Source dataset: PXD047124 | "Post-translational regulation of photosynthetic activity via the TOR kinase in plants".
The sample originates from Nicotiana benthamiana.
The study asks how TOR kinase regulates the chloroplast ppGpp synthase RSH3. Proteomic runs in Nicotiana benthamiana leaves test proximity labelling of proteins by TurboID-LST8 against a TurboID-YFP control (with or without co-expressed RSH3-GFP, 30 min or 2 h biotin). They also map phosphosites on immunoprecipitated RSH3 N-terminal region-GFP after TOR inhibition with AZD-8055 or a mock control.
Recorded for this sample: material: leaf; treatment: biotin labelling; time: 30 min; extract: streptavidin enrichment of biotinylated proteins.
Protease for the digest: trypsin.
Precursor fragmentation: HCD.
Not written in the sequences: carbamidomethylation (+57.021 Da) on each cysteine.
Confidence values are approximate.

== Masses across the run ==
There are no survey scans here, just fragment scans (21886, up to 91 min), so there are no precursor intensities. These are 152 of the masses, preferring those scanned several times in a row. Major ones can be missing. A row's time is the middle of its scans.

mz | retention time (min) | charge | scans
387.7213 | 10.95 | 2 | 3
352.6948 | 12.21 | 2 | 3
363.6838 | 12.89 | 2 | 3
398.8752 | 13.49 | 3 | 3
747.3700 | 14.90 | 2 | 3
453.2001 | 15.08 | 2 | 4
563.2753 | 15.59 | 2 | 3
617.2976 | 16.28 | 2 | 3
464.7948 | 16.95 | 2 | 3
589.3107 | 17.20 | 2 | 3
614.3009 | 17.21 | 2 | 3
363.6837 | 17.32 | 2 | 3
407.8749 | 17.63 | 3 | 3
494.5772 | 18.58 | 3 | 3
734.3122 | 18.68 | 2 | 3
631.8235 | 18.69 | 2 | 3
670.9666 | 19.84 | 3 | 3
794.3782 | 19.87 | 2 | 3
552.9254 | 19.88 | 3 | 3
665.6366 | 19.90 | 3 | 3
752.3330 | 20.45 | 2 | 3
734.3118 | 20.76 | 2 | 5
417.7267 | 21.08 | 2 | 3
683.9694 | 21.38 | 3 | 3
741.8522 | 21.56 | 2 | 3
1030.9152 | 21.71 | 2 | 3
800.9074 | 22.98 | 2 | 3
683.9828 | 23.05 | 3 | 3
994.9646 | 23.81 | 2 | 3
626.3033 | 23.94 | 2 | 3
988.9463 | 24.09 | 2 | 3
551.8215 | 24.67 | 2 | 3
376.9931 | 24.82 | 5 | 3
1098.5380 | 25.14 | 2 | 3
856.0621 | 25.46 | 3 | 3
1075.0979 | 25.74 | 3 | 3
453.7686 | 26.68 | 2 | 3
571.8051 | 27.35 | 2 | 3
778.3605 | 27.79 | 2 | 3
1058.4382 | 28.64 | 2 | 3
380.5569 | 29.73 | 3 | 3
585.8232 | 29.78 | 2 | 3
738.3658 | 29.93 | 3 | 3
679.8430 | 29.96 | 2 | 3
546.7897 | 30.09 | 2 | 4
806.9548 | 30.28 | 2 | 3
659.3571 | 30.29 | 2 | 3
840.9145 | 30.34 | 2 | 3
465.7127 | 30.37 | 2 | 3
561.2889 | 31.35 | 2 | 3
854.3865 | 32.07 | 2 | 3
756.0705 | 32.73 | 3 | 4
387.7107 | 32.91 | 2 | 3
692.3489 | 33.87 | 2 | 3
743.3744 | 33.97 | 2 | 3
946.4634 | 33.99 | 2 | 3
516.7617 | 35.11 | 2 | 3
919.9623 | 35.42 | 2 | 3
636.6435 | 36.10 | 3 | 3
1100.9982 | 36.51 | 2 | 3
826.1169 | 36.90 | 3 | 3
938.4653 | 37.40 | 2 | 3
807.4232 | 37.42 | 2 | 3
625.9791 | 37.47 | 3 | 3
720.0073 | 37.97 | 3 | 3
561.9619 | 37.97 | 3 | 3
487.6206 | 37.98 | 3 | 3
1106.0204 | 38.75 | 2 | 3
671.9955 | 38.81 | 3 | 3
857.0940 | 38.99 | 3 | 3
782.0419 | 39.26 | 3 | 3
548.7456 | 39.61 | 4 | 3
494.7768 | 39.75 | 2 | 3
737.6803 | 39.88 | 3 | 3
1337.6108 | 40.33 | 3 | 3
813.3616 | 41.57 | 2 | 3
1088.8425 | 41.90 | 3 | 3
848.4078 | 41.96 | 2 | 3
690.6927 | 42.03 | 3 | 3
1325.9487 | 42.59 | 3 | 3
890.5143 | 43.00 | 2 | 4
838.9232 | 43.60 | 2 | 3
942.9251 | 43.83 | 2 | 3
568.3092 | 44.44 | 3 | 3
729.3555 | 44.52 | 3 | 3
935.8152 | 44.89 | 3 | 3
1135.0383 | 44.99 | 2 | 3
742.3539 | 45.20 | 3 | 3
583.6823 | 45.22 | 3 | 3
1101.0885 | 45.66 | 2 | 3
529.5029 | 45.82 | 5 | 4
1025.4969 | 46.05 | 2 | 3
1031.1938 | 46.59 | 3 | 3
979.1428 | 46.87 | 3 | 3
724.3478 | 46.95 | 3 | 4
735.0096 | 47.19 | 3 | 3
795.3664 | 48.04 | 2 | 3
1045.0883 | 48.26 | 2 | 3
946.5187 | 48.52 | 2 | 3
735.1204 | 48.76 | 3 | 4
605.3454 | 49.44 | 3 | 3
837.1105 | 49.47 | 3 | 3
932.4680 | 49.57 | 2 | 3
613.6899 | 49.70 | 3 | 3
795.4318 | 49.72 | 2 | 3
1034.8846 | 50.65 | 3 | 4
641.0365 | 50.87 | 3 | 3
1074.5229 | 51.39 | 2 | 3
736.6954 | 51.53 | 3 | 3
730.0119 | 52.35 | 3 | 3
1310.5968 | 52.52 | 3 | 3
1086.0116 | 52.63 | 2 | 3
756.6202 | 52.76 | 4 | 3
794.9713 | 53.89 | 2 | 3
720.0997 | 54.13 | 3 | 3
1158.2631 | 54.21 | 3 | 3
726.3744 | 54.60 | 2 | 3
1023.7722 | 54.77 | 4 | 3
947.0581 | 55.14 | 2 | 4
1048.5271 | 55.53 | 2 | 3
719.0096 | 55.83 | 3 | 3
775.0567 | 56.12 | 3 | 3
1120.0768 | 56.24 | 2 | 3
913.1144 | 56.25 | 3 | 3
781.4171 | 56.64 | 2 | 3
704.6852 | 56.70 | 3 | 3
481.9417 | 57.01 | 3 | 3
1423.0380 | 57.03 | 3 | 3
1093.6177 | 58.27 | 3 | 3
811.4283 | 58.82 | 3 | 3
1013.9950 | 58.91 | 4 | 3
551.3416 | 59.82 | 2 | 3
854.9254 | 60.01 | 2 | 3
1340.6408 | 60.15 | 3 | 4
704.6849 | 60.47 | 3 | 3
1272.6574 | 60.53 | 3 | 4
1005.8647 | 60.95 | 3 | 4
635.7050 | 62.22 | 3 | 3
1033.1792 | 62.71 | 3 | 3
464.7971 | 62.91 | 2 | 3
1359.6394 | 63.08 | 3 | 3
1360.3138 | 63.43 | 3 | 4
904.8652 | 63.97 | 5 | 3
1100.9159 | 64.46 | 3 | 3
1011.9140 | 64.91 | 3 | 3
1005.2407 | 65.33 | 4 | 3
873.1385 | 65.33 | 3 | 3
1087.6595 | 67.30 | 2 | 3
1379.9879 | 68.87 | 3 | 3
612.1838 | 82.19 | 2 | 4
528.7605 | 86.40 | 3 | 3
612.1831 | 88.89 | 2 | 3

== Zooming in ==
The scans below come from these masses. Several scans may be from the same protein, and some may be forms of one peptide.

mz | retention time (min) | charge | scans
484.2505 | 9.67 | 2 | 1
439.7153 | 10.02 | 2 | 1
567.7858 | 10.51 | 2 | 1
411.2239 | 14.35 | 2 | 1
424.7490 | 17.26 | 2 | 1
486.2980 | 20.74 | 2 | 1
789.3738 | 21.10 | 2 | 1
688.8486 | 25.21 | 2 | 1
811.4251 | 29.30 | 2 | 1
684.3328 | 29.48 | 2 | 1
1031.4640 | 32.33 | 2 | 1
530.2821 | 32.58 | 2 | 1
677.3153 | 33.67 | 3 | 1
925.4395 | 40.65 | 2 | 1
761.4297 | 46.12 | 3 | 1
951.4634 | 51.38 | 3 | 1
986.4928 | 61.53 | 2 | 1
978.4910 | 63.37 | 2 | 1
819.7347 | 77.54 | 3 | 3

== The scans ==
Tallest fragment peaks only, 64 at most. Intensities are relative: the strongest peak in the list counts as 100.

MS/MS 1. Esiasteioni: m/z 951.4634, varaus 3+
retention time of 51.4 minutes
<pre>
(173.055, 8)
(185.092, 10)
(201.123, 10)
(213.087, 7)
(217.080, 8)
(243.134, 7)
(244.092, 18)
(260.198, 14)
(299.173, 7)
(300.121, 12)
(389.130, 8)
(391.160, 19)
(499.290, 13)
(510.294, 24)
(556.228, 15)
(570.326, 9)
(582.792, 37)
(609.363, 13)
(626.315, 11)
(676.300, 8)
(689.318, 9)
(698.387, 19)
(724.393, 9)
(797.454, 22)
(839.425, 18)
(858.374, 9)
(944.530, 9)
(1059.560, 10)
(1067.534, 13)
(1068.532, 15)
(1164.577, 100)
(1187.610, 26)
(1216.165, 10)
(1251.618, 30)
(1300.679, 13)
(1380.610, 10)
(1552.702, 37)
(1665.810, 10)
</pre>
Identified fragments: 260.198 [y2] | 510.294 [y4] | 609.363 [y5] | 724.393 [y6] | 839.425 [y7] | 1067.534 [y9] | 1164.577 [y10] | 582.792 [y10 2+] | 1251.618 [y11] | 626.315 [y11 2+] | 1552.702 [y14] | 1665.810 [y15] | 499.290 [b6] | 570.326 [b7] | 698.387 [b8] | 797.454 [b9] | 944.530 [b10] | 1059.560 [b11] | 1187.610 [b12] | 1300.679 [b13] | 173.055 [internal-GD] | 185.092 [internal-SP] | 213.087 [internal-PD] | 244.092 [internal-DQ] | 299.173 [internal-AQV] | 300.121 [internal-SPD] | 389.130 [internal-GDES] | 391.160 [internal-FDQ] | 556.228 [internal-PDLDD] | 1068.532 [y9 isotope]
Top candidate: LGGSALAQVFDQIGDESPDLDDVSYLK - 0.99
Source protein: phosphoribosylformylglycinamidine synthase (LOC107771670, A0A1S3Y367, Nicotiana tabacum)

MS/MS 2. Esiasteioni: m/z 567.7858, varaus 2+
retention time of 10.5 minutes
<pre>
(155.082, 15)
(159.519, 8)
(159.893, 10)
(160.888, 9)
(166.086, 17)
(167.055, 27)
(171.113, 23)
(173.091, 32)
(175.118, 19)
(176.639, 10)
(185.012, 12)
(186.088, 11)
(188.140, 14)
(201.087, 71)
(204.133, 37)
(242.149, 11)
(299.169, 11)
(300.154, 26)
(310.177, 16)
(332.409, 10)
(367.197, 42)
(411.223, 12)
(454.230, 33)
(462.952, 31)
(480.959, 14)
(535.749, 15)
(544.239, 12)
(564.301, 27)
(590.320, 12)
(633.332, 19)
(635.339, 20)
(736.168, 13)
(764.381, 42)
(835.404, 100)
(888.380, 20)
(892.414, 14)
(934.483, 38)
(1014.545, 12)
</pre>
Identified fragments: 564.301 [y6] | 635.339 [y7] | 764.381 [y8] | 835.404 [y9] | 934.483 [y10] | 201.087 [b2] | 300.154 [b3] | 173.091 [a2] | 171.113 [internal-VA]
Top candidate: AEVAEAGTTASK - 0.90
Source protein: Auxin transport protein BIG isoform X1 (LOC107802006, A0AC58T0U8, Nicotiana tabacum)

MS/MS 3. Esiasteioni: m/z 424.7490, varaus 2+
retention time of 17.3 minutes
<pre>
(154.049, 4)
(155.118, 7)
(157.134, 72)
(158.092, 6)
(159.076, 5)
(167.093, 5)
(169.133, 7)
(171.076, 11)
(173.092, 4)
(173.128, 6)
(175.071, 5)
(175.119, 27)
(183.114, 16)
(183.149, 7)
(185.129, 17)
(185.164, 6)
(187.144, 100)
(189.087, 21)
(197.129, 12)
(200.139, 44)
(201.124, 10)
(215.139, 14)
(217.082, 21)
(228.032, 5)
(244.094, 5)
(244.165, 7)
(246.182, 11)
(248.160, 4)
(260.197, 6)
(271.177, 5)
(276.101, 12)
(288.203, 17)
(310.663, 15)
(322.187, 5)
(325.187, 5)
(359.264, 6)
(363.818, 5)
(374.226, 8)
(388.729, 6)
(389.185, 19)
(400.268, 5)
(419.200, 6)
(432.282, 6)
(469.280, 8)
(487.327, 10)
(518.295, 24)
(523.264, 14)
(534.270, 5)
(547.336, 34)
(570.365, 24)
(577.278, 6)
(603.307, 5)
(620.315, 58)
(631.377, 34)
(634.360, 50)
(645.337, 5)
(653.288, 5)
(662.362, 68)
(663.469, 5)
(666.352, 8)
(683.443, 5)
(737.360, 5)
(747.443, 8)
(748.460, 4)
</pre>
Identified fragments: 246.182 [y2] | 359.264 [y3] | 487.327 [y4] | 244.165 [y4 2+] | 634.360 [y5] | 747.443 [y6] | 374.226 [y6 2+] | 215.139 [b2] | 570.365 [y5-CH4SO] | 683.443 [y6-CH4SO] | 197.129 [b2-H2O] | 187.144 [a2] | 389.185 [internal-LM(ox)Q]
Top candidate: TLM(ox)QIVK - 0.98
Source protein: phosphoribosylformylglycinamidine synthase (LOC107771670, A0A1S3Y367, Nicotiana tabacum)

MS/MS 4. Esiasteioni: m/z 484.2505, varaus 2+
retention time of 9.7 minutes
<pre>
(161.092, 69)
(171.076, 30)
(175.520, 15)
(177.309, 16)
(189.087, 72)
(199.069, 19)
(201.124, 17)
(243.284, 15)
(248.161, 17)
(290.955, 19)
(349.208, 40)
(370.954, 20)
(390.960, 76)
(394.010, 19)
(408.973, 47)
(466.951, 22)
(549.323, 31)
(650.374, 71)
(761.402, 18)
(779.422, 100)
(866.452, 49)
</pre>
Identified fragments: 248.161 [y2] | 349.208 [y3] | 549.323 [y5] | 650.374 [y6] | 779.422 [y7] | 866.452 [y8] | 189.087 [b2] | 761.402 [y7-H2O] | 171.076 [b2-H2O] | 161.092 [a2] | 201.124 [internal-TV]
Top candidate: TSETTVTTK - 0.99
Source protein: Uncharacterized protein LOC104234041 isoform X1 (LOC104234041, A0A1U7XH83, Nicotiana sylvestris)

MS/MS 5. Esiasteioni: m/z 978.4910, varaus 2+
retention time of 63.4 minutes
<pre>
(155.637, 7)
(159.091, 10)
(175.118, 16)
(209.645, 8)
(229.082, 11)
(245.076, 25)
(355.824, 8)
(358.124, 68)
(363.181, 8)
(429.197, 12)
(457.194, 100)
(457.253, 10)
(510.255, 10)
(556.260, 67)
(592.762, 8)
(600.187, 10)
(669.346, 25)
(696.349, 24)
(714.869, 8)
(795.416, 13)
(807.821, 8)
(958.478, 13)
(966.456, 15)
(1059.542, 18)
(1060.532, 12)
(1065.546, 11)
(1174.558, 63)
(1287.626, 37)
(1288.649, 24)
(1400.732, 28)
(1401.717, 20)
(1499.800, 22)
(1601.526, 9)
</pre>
Identified fragments: 175.118 [y1] | 363.181 [y3] | 510.255 [y4] | 696.349 [y6] | 795.416 [y7] | 958.478 [y8] | 1059.542 [y9] | 1174.558 [y10] | 1287.626 [y11] | 1400.732 [y12] | 1499.800 [y13] | 229.082 [b2] | 358.124 [b3] | 457.194 [b4] | 556.260 [b5] | 669.346 [b6] | 429.197 [a4] | 245.076 [internal-DE]
Top candidate: (ac)-ADEVVLLDTYVSVFGMR - 0.99
Source protein: glutathione transferase (LOC104227477, A0A1U7WL63, Nicotiana sylvestris)

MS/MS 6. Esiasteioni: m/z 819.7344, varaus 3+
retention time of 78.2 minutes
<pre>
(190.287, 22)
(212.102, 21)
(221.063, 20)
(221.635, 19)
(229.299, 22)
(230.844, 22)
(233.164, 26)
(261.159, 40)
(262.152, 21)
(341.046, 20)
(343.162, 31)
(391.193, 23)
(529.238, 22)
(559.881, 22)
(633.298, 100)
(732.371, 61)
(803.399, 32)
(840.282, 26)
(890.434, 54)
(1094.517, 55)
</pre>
Identified fragments: nothing assigned
Top candidate: no confident match

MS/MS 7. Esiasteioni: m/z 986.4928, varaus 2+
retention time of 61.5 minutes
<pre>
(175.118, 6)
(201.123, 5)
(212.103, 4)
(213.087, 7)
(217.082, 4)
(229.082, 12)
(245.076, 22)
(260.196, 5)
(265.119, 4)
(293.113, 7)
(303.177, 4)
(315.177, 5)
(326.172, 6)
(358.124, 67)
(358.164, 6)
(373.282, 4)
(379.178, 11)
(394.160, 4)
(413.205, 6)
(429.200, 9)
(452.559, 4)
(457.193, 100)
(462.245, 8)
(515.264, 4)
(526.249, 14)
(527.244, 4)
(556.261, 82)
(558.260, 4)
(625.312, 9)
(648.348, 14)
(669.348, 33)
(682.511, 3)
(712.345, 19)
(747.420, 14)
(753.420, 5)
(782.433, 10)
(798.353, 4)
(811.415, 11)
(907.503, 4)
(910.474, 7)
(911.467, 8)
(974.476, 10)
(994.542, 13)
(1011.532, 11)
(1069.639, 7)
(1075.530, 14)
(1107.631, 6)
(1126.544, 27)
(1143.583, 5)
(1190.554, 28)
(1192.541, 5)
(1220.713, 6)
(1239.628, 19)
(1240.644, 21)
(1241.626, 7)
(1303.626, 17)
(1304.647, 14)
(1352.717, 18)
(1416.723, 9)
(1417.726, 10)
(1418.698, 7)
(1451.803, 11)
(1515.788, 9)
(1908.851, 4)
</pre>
Compared with scan 5, this peptide measures about 16.00 Da heavier. The peaks in common include that scan's b2, b3, b4, b5, b6 and y1. Shifted by that mass: that scan's y3 to 379.178, y4 to 526.249, y6 to 712.345, y7 to 811.415, y8 to 974.476.
Identified fragments: 175.118 [y1] | 379.178 [y3] | 526.249 [y4] | 625.312 [y5] | 712.345 [y6] | 811.415 [y7] | 974.476 [y8] | 1075.530 [y9] | 1190.554 [y10] | 1303.626 [y11] | 1416.723 [y12] | 1515.788 [y13] | 229.082 [b2] | 358.124 [b3] | 457.193 [b4] | 556.261 [b5] | 669.348 [b6] | 782.433 [b7] | 315.177 [y3-CH4SO] | 462.245 [y4-CH4SO] | 648.348 [y6-CH4SO] | 747.420 [y7-CH4SO] | 910.474 [y8-CH4SO] | 1011.532 [y9-CH4SO] | 1352.717 [y12-CH4SO] | 429.200 [a4] | 217.082 [internal-DT] | 245.076 [internal-DE] | 265.119 [internal-TY] | 1417.726 [y12 isotope]
Top candidate: (ac)-ADEVVLLDTYVSVFGM(ox)R - 0.99
Source protein: glutathione transferase (LOC104227477, A0A1U7WL63, Nicotiana sylvestris)

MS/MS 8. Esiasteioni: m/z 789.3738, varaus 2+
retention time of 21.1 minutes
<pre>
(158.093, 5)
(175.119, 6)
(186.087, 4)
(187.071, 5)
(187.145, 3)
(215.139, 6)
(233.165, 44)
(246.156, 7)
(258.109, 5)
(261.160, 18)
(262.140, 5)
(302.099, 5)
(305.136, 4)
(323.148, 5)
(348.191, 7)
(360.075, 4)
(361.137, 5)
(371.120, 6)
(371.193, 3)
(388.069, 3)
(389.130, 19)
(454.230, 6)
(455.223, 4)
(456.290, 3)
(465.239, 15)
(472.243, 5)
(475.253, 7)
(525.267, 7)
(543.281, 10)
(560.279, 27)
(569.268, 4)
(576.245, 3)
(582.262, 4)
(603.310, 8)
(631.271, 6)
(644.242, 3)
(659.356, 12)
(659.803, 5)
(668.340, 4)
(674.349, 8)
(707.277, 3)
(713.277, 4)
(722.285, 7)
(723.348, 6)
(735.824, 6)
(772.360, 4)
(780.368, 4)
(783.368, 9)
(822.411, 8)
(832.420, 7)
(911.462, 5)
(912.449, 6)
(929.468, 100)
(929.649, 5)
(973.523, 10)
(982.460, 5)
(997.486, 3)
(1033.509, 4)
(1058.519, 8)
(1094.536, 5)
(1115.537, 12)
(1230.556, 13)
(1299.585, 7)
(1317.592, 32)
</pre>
Identified fragments: 262.140 [y2] | 475.253 [y4] | 603.310 [y5] | 674.349 [y6] | 832.420 [y8] | 929.468 [y9] | 465.239 [y9 2+] | 1058.519 [y10] | 1115.537 [y11] | 1230.556 [y12] | 1317.592 [y13] | 261.160 [b2] | 348.191 [b3] | 911.462 [y9-H2O] | 912.449 [y9-NH3] | 631.271 [b6-H2O] | 1299.585 [b13-NH3] | 233.165 [a2] | 780.368 [precursor-H2O 2+] | 187.071 [internal-GQ(deam)] | 302.099 [internal-DGQ(deam)] | 389.130 [internal-SDGQ(deam)] | 455.223 [internal-PGTAQ] | 569.268 [internal-PGTAQN]
Top candidate: FLSDGQ(deam)PGTAQNVDK - 0.99
Source protein: Peroxisomal membrane protein 11C (LOC104211187, A0A1U7UQX1, Nicotiana sylvestris)

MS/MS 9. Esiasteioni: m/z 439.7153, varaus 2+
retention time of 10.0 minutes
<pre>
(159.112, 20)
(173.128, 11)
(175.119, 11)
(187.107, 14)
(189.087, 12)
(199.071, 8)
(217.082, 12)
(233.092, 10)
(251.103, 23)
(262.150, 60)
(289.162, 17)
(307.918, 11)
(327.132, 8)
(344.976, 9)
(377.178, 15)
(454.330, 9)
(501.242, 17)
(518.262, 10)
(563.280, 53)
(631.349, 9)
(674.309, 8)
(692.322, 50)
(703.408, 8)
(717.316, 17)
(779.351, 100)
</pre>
Identified fragments: 175.119 [y1] | 262.150 [y2] | 377.178 [y3] | 563.280 [y5] | 692.322 [y6] | 779.351 [y7] | 187.107 [b2] | 674.309 [y6-H2O] | 159.112 [a2] | 189.087 [internal-SE-CO] | 199.071 [internal-SE-H2O] | 217.082 [internal-SE]
Top candidate: VSESVDSR - 0.99
Source protein: Uncharacterized protein LOC104228405 (LOC104228405, A0A1U7WKS7, Nicotiana sylvestris)

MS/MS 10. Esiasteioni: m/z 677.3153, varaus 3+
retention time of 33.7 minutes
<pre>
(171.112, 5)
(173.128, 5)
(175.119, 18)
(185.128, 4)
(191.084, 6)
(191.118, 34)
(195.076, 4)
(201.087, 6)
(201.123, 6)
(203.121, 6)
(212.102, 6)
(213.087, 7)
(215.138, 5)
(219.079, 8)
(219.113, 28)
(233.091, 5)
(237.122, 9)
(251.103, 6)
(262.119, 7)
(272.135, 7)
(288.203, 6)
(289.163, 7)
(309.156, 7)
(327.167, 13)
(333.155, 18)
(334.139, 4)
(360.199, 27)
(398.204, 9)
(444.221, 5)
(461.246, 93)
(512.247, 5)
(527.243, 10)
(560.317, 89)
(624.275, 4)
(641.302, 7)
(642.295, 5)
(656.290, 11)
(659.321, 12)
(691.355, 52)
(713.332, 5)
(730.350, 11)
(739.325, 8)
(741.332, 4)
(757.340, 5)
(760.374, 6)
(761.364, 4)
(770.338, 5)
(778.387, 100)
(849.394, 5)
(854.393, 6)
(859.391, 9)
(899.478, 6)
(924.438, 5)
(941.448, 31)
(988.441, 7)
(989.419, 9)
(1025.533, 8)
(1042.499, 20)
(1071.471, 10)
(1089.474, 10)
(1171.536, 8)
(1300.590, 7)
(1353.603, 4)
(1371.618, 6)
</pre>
Identified fragments: 175.119 [y1] | 289.163 [y2] | 360.199 [y3] | 461.246 [y4] | 560.317 [y5] | 691.355 [y6] | 778.387 [y7] | 941.448 [y8] | 1042.499 [y9] | 1171.536 [y10] | 1300.590 [y11] | 1371.618 [y12] | 849.394 [y15 2+] | 219.113 [b2] | 333.155 [b3] | 659.321 [b6] | 730.350 [b7] | 859.391 [b8] | 988.441 [b9] | 1089.474 [b10] | 272.135 [y2-NH3] | 444.221 [y4-NH3] | 760.374 [y7-H2O] | 761.364 [y7-NH3] | 1353.603 [y12-H2O] | 741.332 [y13-H2O 2+] | 641.302 [b6-H2O] | 642.295 [b6-NH3] | 713.332 [b7-NH3] | 1071.471 [b10-H2O] | 191.118 [a2] | 173.128 [internal-VT-CO] | 191.084 [internal-SM-CO] | 201.087 [internal-AE] | 201.123 [internal-VT] | 212.102 [internal-NP] | 219.079 [internal-SM] | 233.091 [internal-YS-H2O] | 251.103 [internal-YS] | 262.119 [internal-FN] | 309.156 [internal-PTQ-H2O] | 327.167 [internal-PTQ] | 398.204 [internal-PTQA] | 527.243 [internal-PTQAE] | 656.290 [internal-PTQAEE]
Top candidate: AFNPTQAEETYSMVTANR - 0.99
Source protein: Photosystem II D2 protein (psbD, Q3C1I4, Nicotiana sylvestris)

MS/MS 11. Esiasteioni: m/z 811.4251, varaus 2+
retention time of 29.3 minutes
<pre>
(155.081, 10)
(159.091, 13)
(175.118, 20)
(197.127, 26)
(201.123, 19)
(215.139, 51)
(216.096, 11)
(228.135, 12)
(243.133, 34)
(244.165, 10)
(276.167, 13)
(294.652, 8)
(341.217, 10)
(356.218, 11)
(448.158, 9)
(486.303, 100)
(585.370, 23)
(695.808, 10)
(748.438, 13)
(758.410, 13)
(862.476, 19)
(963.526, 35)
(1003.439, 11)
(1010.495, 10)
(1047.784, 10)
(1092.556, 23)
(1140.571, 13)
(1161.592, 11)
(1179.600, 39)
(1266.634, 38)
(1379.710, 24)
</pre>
Identified fragments: 175.118 [y1] | 276.167 [y2] | 486.303 [y4] | 585.370 [y5] | 748.438 [y6] | 862.476 [y7] | 963.526 [y8] | 1092.556 [y9] | 1179.600 [y10] | 1266.634 [y11] | 1379.710 [y12] | 243.133 [b2] | 356.218 [b3] | 1161.592 [y10-H2O] | 215.139 [a2] | 197.127 [internal-VP] | 201.123 [internal-LS] | 216.096 [internal-TN]
Top candidate: EILSSETNYVPITR - 0.99
Source protein: 3,4-dihydroxy-2-butanone kinase (LOC104241834, A0A1U7XZL2, Nicotiana sylvestris)

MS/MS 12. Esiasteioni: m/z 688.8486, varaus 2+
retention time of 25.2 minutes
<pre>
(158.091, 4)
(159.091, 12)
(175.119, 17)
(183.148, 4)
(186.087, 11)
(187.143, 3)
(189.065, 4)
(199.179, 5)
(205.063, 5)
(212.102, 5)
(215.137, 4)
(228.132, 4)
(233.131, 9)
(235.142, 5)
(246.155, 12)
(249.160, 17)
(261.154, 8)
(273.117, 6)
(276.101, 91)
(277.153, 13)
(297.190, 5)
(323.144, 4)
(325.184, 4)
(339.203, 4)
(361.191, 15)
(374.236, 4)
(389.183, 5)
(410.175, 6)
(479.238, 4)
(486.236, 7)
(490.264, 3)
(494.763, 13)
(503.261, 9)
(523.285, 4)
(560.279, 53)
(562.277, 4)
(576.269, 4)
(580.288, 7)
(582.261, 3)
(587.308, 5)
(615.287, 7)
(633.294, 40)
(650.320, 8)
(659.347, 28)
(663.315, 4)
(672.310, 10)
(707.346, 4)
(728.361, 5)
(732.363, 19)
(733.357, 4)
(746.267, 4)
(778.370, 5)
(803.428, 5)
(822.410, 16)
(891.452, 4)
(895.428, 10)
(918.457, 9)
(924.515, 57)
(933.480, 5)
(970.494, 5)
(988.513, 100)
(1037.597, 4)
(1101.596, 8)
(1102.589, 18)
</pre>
Identified fragments: 261.154 [y3] | 374.236 [y4] | 650.320 [y6] | 778.370 [y7] | 891.452 [y8] | 988.513 [y9] | 494.763 [y9 2+] | 1101.596 [y10] | 276.101 [b3] | 389.183 [b4] | 486.236 [b5] | 633.294 [y6-NH3] | 924.515 [y9-CH4SO] | 970.494 [y9-H2O] | 1037.597 [y10-CH4SO] | 212.102 [b3-CH4SO] | 325.184 [b4-CH4SO] | 361.191 [a4] | 228.132 [internal-LGG] | 339.203 [internal-PLQ] | 728.361 [internal-PLQM(ox)EL]
Top candidate: AGM(ox)IPLQM(ox)ELGGK - 0.99
Source protein: NADP-dependent glyceraldehyde-3-phosphate dehydrogenase (LOC104246220, A0A1U7Y831, Nicotiana sylvestris)

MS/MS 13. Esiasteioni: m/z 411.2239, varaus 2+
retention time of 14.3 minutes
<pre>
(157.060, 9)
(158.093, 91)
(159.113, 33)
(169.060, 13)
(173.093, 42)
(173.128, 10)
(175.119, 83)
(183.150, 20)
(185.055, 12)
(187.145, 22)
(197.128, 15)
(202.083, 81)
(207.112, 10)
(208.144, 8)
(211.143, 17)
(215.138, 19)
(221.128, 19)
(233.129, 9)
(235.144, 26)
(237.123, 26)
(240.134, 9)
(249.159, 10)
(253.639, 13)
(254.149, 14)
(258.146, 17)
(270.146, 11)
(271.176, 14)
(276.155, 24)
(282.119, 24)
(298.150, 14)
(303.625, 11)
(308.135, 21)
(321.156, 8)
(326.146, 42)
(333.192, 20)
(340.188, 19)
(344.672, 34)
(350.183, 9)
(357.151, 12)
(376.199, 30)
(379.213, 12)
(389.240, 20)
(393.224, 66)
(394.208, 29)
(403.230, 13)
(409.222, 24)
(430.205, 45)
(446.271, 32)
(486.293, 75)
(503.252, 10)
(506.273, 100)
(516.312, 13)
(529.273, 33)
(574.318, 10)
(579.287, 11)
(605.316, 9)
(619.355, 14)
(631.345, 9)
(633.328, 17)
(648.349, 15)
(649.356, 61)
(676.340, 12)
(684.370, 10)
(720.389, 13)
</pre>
Identified fragments: 276.155 [y2] | 389.240 [y3] | 486.293 [y4] | 649.356 [y5] | 720.389 [y6] | 173.093 [b2] | 258.146 [y2-H2O] | 631.345 [y5-H2O]
Top candidate: TAYPLEK - 0.99
Source protein: Pollen-specific protein SF3-like (LOC104234495, A0A1U7XIS4, Nicotiana sylvestris)

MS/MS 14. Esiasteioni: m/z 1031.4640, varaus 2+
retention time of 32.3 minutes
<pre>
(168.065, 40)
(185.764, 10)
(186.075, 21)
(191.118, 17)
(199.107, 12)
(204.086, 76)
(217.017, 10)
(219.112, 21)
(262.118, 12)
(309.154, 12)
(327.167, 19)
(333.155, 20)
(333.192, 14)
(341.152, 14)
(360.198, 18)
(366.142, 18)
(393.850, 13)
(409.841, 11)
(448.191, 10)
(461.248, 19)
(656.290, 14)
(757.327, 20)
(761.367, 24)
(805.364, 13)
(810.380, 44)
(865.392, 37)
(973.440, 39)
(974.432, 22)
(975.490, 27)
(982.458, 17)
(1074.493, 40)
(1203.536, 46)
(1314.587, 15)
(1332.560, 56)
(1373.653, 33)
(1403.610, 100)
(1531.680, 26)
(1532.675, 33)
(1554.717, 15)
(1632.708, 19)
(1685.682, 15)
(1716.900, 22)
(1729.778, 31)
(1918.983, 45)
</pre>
Relative to scan 10, this peptide measures about 31.99 Da heavier. Shared peaks include that scan's b2, b3, y3 and y4. Shifted by that mass: that scan's y7 to 810.380, y8 to 973.440, y9 to 1074.493, y10 to 1203.536, y11 to 1332.560.
Identified fragments: 360.198 [y3] | 461.248 [y4] | 810.380 [y7] | 973.440 [y8] | 1074.493 [y9] | 1203.536 [y10] | 1332.560 [y11] | 1403.610 [y12] | 1531.680 [y13] | 1632.708 [y14] | 1729.778 [y15] | 865.392 [y15 2+] | 219.112 [b2] | 333.155 [b3] | 1314.587 [y11-H2O] | 757.327 [y13-H2O 2+] | 1685.682 [b15-NH3] | 191.118 [a2] | 199.107 [internal-PT] | 262.118 [internal-FN] | 309.154 [internal-PTQ-H2O] | 327.167 [internal-PTQ] | 656.290 [internal-PTQAEE] | 1532.675 [y13 isotope]
Top candidate: AFNPTQAEETYSM(diox)VTANR - 0.85; or anything else - 0.15
Source protein: Photosystem II D2 protein (psbD, Q3C1I4, Nicotiana sylvestris)

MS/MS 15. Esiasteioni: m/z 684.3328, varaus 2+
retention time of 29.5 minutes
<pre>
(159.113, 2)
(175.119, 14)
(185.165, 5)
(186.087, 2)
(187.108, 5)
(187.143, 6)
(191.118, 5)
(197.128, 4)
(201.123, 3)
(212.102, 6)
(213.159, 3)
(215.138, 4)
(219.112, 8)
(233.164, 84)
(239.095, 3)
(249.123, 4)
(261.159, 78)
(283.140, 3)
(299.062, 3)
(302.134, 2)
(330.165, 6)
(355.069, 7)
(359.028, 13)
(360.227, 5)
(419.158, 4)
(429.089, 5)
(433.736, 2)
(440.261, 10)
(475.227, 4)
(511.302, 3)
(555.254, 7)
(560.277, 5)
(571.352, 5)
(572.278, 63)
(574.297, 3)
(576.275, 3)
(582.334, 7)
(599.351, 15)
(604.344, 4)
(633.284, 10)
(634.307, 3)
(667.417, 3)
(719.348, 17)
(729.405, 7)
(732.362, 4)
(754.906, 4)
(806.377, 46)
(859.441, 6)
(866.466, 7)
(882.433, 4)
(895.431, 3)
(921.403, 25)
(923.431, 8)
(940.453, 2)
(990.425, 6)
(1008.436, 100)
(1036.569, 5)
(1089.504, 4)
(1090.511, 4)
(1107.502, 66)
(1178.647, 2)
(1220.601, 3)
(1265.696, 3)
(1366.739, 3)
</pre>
Identified fragments: 175.119 [y1] | 475.227 [y4] | 572.278 [y5] | 719.348 [y6] | 806.377 [y7] | 921.403 [y8] | 1008.436 [y9] | 1107.502 [y10] | 261.159 [b2] | 360.227 [b3] | 555.254 [y5-NH3] | 990.425 [y9-H2O] | 1089.504 [y10-H2O] | 233.164 [a2] | 159.113 [internal-VS-CO] | 185.165 [internal-LV-CO] | 187.108 [internal-VS] | 213.159 [internal-LV] | 302.134 [internal-VSD] | 1090.511 [y10-H2O isotope]
Top candidate: FLVSDSFPGNER - 0.99
Source protein: NADP-dependent glyceraldehyde-3-phosphate dehydrogenase (LOC104246220, A0A1U7Y831, Nicotiana sylvestris)

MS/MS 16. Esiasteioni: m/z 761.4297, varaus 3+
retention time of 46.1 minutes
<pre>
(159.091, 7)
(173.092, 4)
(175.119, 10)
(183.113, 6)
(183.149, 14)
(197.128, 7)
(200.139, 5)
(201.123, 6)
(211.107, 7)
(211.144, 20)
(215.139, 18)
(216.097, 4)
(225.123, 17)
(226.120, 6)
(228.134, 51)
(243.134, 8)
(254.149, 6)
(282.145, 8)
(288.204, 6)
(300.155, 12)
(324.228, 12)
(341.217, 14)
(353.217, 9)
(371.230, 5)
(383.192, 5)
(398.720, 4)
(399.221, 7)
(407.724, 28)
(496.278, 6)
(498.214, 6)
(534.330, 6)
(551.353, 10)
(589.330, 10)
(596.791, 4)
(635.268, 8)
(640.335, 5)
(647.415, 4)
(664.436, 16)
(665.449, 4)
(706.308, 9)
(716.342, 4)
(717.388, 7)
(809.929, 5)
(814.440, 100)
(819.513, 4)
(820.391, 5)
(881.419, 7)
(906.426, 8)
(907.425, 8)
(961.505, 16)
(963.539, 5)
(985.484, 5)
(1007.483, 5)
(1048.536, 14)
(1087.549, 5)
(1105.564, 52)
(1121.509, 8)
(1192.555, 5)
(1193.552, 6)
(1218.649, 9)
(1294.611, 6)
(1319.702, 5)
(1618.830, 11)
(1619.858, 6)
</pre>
Identified fragments: 175.119 [y1] | 288.204 [y2] | 589.330 [y5] | 717.388 [y6] | 814.440 [y7] | 407.724 [y7 2+] | 961.505 [y8] | 1048.536 [y9] | 1105.564 [y10] | 1218.649 [y11] | 1319.702 [y12] | 1618.830 [y15] | 809.929 [y15 2+] | 228.134 [b2] | 341.217 [b3] | 551.353 [b5] | 664.436 [b6] | 398.720 [y7-H2O 2+] | 1087.549 [y10-H2O] | 211.107 [b2-NH3] | 534.330 [b5-NH3] | 647.415 [b6-NH3] | 200.139 [a2] | 173.092 [internal-TA] | 183.149 [internal-LP-CO] | 197.128 [internal-TI-H2O] | 211.144 [internal-LP] | 215.139 [internal-TI] | 225.123 [internal-EL-H2O] | 226.120 [internal-PQ] | 243.134 [internal-EL] | 282.145 [internal-PTT-H2O] | 300.155 [internal-PTT] | 324.228 [internal-LPI]
Top candidate: LNLPILPTTTIGSFPQTAELR - 0.75; or anything else - 0.25

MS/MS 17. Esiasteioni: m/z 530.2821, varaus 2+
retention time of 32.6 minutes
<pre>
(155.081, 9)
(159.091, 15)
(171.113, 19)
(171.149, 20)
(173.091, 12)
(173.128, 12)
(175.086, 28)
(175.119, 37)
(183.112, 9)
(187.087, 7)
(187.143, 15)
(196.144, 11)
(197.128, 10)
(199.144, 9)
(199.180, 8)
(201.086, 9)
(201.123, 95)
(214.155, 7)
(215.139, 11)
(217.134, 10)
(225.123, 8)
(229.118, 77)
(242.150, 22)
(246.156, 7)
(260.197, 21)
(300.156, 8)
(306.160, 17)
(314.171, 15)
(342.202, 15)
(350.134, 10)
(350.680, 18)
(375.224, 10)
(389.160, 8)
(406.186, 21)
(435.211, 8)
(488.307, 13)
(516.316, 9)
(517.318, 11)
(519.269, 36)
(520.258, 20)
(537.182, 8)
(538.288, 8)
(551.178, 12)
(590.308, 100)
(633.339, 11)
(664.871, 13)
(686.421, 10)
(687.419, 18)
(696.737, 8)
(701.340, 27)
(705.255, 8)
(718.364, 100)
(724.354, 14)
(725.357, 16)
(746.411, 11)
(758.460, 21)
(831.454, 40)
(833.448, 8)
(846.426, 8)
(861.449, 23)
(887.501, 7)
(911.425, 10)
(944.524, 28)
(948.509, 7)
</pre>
Identified fragments: 175.119 [y1] | 246.156 [y2] | 406.186 [y3] | 519.269 [y4] | 590.308 [y5] | 718.364 [y6] | 831.454 [y7] | 944.524 [y8] | 229.118 [b2] | 342.202 [b3] | 389.160 [y3-NH3] | 701.340 [y6-NH3] | 201.123 [a2] | 214.155 [internal-LQ-CO] | 242.150 [internal-LQ]
Top candidate: DLLQAICAR - 0.99
Source protein: phosphoribosylformylglycinamidine synthase (LOC107771670, A0A1S3Y367, Nicotiana tabacum)

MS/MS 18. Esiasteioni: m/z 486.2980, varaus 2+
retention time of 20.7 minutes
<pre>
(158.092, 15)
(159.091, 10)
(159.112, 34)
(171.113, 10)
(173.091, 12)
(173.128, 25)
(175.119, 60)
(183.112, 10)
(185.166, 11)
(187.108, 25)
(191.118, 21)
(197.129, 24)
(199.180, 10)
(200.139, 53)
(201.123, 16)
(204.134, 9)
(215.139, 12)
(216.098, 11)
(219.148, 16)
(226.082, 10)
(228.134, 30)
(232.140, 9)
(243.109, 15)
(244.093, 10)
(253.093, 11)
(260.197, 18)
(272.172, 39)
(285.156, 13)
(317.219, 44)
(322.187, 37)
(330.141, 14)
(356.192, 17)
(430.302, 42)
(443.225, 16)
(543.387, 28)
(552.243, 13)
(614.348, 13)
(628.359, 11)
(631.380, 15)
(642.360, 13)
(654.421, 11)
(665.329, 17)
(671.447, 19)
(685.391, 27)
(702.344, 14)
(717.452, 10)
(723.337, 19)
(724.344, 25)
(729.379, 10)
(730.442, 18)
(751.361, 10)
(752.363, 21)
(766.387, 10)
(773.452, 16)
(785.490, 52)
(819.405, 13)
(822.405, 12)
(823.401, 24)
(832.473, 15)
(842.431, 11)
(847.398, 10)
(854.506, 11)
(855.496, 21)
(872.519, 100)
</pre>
Identified fragments: 260.197 [y2] | 317.219 [y3] | 430.302 [y4] | 543.387 [y5] | 671.447 [y6] | 785.490 [y7] | 872.519 [y8] | 187.108 [b2] | 654.421 [y6-NH3] | 854.506 [y8-H2O] | 855.496 [y8-NH3] | 159.112 [a2] | 330.141 [internal-SNQ] | 356.192 [internal-NQI] | 443.225 [internal-SNQI]
Top candidate: VSNQIIGLK - 0.99
Source protein: phosphoribosylformylglycinamidine synthase (LOC107771670, A0A1S3Y367, Nicotiana tabacum)

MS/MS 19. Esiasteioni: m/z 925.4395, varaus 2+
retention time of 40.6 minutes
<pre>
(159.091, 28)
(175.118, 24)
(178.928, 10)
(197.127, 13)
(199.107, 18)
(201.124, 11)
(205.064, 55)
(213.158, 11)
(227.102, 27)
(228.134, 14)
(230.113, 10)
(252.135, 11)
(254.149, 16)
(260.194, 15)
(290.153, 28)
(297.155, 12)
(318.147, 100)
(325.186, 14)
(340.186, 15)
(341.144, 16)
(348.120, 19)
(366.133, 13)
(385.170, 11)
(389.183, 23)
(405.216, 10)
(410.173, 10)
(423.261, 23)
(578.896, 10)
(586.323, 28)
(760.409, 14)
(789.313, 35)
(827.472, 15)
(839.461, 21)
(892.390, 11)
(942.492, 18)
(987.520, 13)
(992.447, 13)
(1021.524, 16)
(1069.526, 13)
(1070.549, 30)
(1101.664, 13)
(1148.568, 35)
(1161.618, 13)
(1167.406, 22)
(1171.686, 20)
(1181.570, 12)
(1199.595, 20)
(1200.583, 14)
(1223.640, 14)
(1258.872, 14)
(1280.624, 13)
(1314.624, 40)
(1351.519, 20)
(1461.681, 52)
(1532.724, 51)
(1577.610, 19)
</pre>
Identified fragments: 260.194 [y2] | 423.261 [y3] | 586.323 [y4] | 827.472 [y6] | 942.492 [y7] | 1070.549 [y8] | 1199.595 [y9] | 1314.624 [y10] | 1461.681 [y11] | 1532.724 [y12] | 205.064 [b2] | 318.147 [b3] | 389.183 [b4] | 1181.570 [y9-H2O] | 254.149 [b3-CH4SO] | 325.186 [b4-CH4SO] | 290.153 [a3] | 405.216 [internal-LQY]
Top candidate: M(ox)GLAFDEQDLQYYIK - 0.99
Source protein: phosphoribosylformylglycinamidine synthase (LOC107771670, A0A1S3Y367, Nicotiana tabacum)

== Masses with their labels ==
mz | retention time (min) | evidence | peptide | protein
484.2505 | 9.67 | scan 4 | TSETTVTTK | Uncharacterized protein LOC104234041 isoform X1 (A0A1U7XH83)
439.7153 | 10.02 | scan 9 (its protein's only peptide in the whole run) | VSESVDSR | Uncharacterized protein LOC104228405 (A0A1U7WKS7) (rests on one peptide)
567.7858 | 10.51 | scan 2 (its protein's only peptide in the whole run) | AEVAEAGTTASK | Auxin transport protein BIG isoform X1 (A0AC58T0U8) (rests on one peptide)
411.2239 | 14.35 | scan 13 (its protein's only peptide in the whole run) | TAYPLEK | Pollen-specific protein SF3-like (A0A1U7XIS4) (rests on one peptide)
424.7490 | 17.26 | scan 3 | TLM(ox)QIVK | phosphoribosylformylglycinamidine synthase (A0A1S3Y367)
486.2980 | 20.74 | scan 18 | VSNQIIGLK | phosphoribosylformylglycinamidine synthase (A0A1S3Y367)
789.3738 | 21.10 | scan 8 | FLSDGQ(deam)PGTAQNVDK | Peroxisomal membrane protein 11C (A0A1U7UQX1)
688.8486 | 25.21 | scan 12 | AGM(ox)IPLQM(ox)ELGGK | NADP-dependent glyceraldehyde-3-phosphate dehydrogenase (A0A1U7Y831)
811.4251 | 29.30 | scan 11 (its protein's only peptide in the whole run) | EILSSETNYVPITR | 3,4-dihydroxy-2-butanone kinase (A0A1U7XZL2) (rests on one peptide)
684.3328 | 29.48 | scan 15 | FLVSDSFPGNER | NADP-dependent glyceraldehyde-3-phosphate dehydrogenase (A0A1U7Y831)
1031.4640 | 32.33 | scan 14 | AFNPTQAEETYSM(diox)VTANR | psbD
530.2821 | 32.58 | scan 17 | DLLQAICAR | phosphoribosylformylglycinamidine synthase (A0A1S3Y367)
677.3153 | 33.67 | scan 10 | AFNPTQAEETYSMVTANR | psbD
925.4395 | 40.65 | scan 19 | M(ox)GLAFDEQDLQYYIK | phosphoribosylformylglycinamidine synthase (A0A1S3Y367)
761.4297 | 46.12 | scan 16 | LNLPILPTTTIGSFPQTAELR (uncertain) | -
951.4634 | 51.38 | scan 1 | LGGSALAQVFDQIGDESPDLDDVSYLK | phosphoribosylformylglycinamidine synthase (A0A1S3Y367)
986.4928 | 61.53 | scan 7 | (ac)-ADEVVLLDTYVSVFGM(ox)R | glutathione transferase (A0A1U7WL63)
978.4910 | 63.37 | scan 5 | (ac)-ADEVVLLDTYVSVFGMR | glutathione transferase (A0A1U7WL63)
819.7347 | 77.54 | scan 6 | unknown | -

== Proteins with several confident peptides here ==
- Scans 1, 3, 17, 18 and 19: 5 peptides of phosphoribosylformylglycinamidine synthase (LOC107771670, A0A1S3Y367, Nicotiana tabacum). These scans cover residues 111-119, 274-288, 333-339, 656-664 and 942-968 of its 1417 residues.
- Scans 12 and 15: 2 peptides of NADP-dependent glyceraldehyde-3-phosphate dehydrogenase (LOC104246220, A0A1U7Y831, Nicotiana sylvestris). These scans cover residues 137-148 and 256-268 of its 496 residues.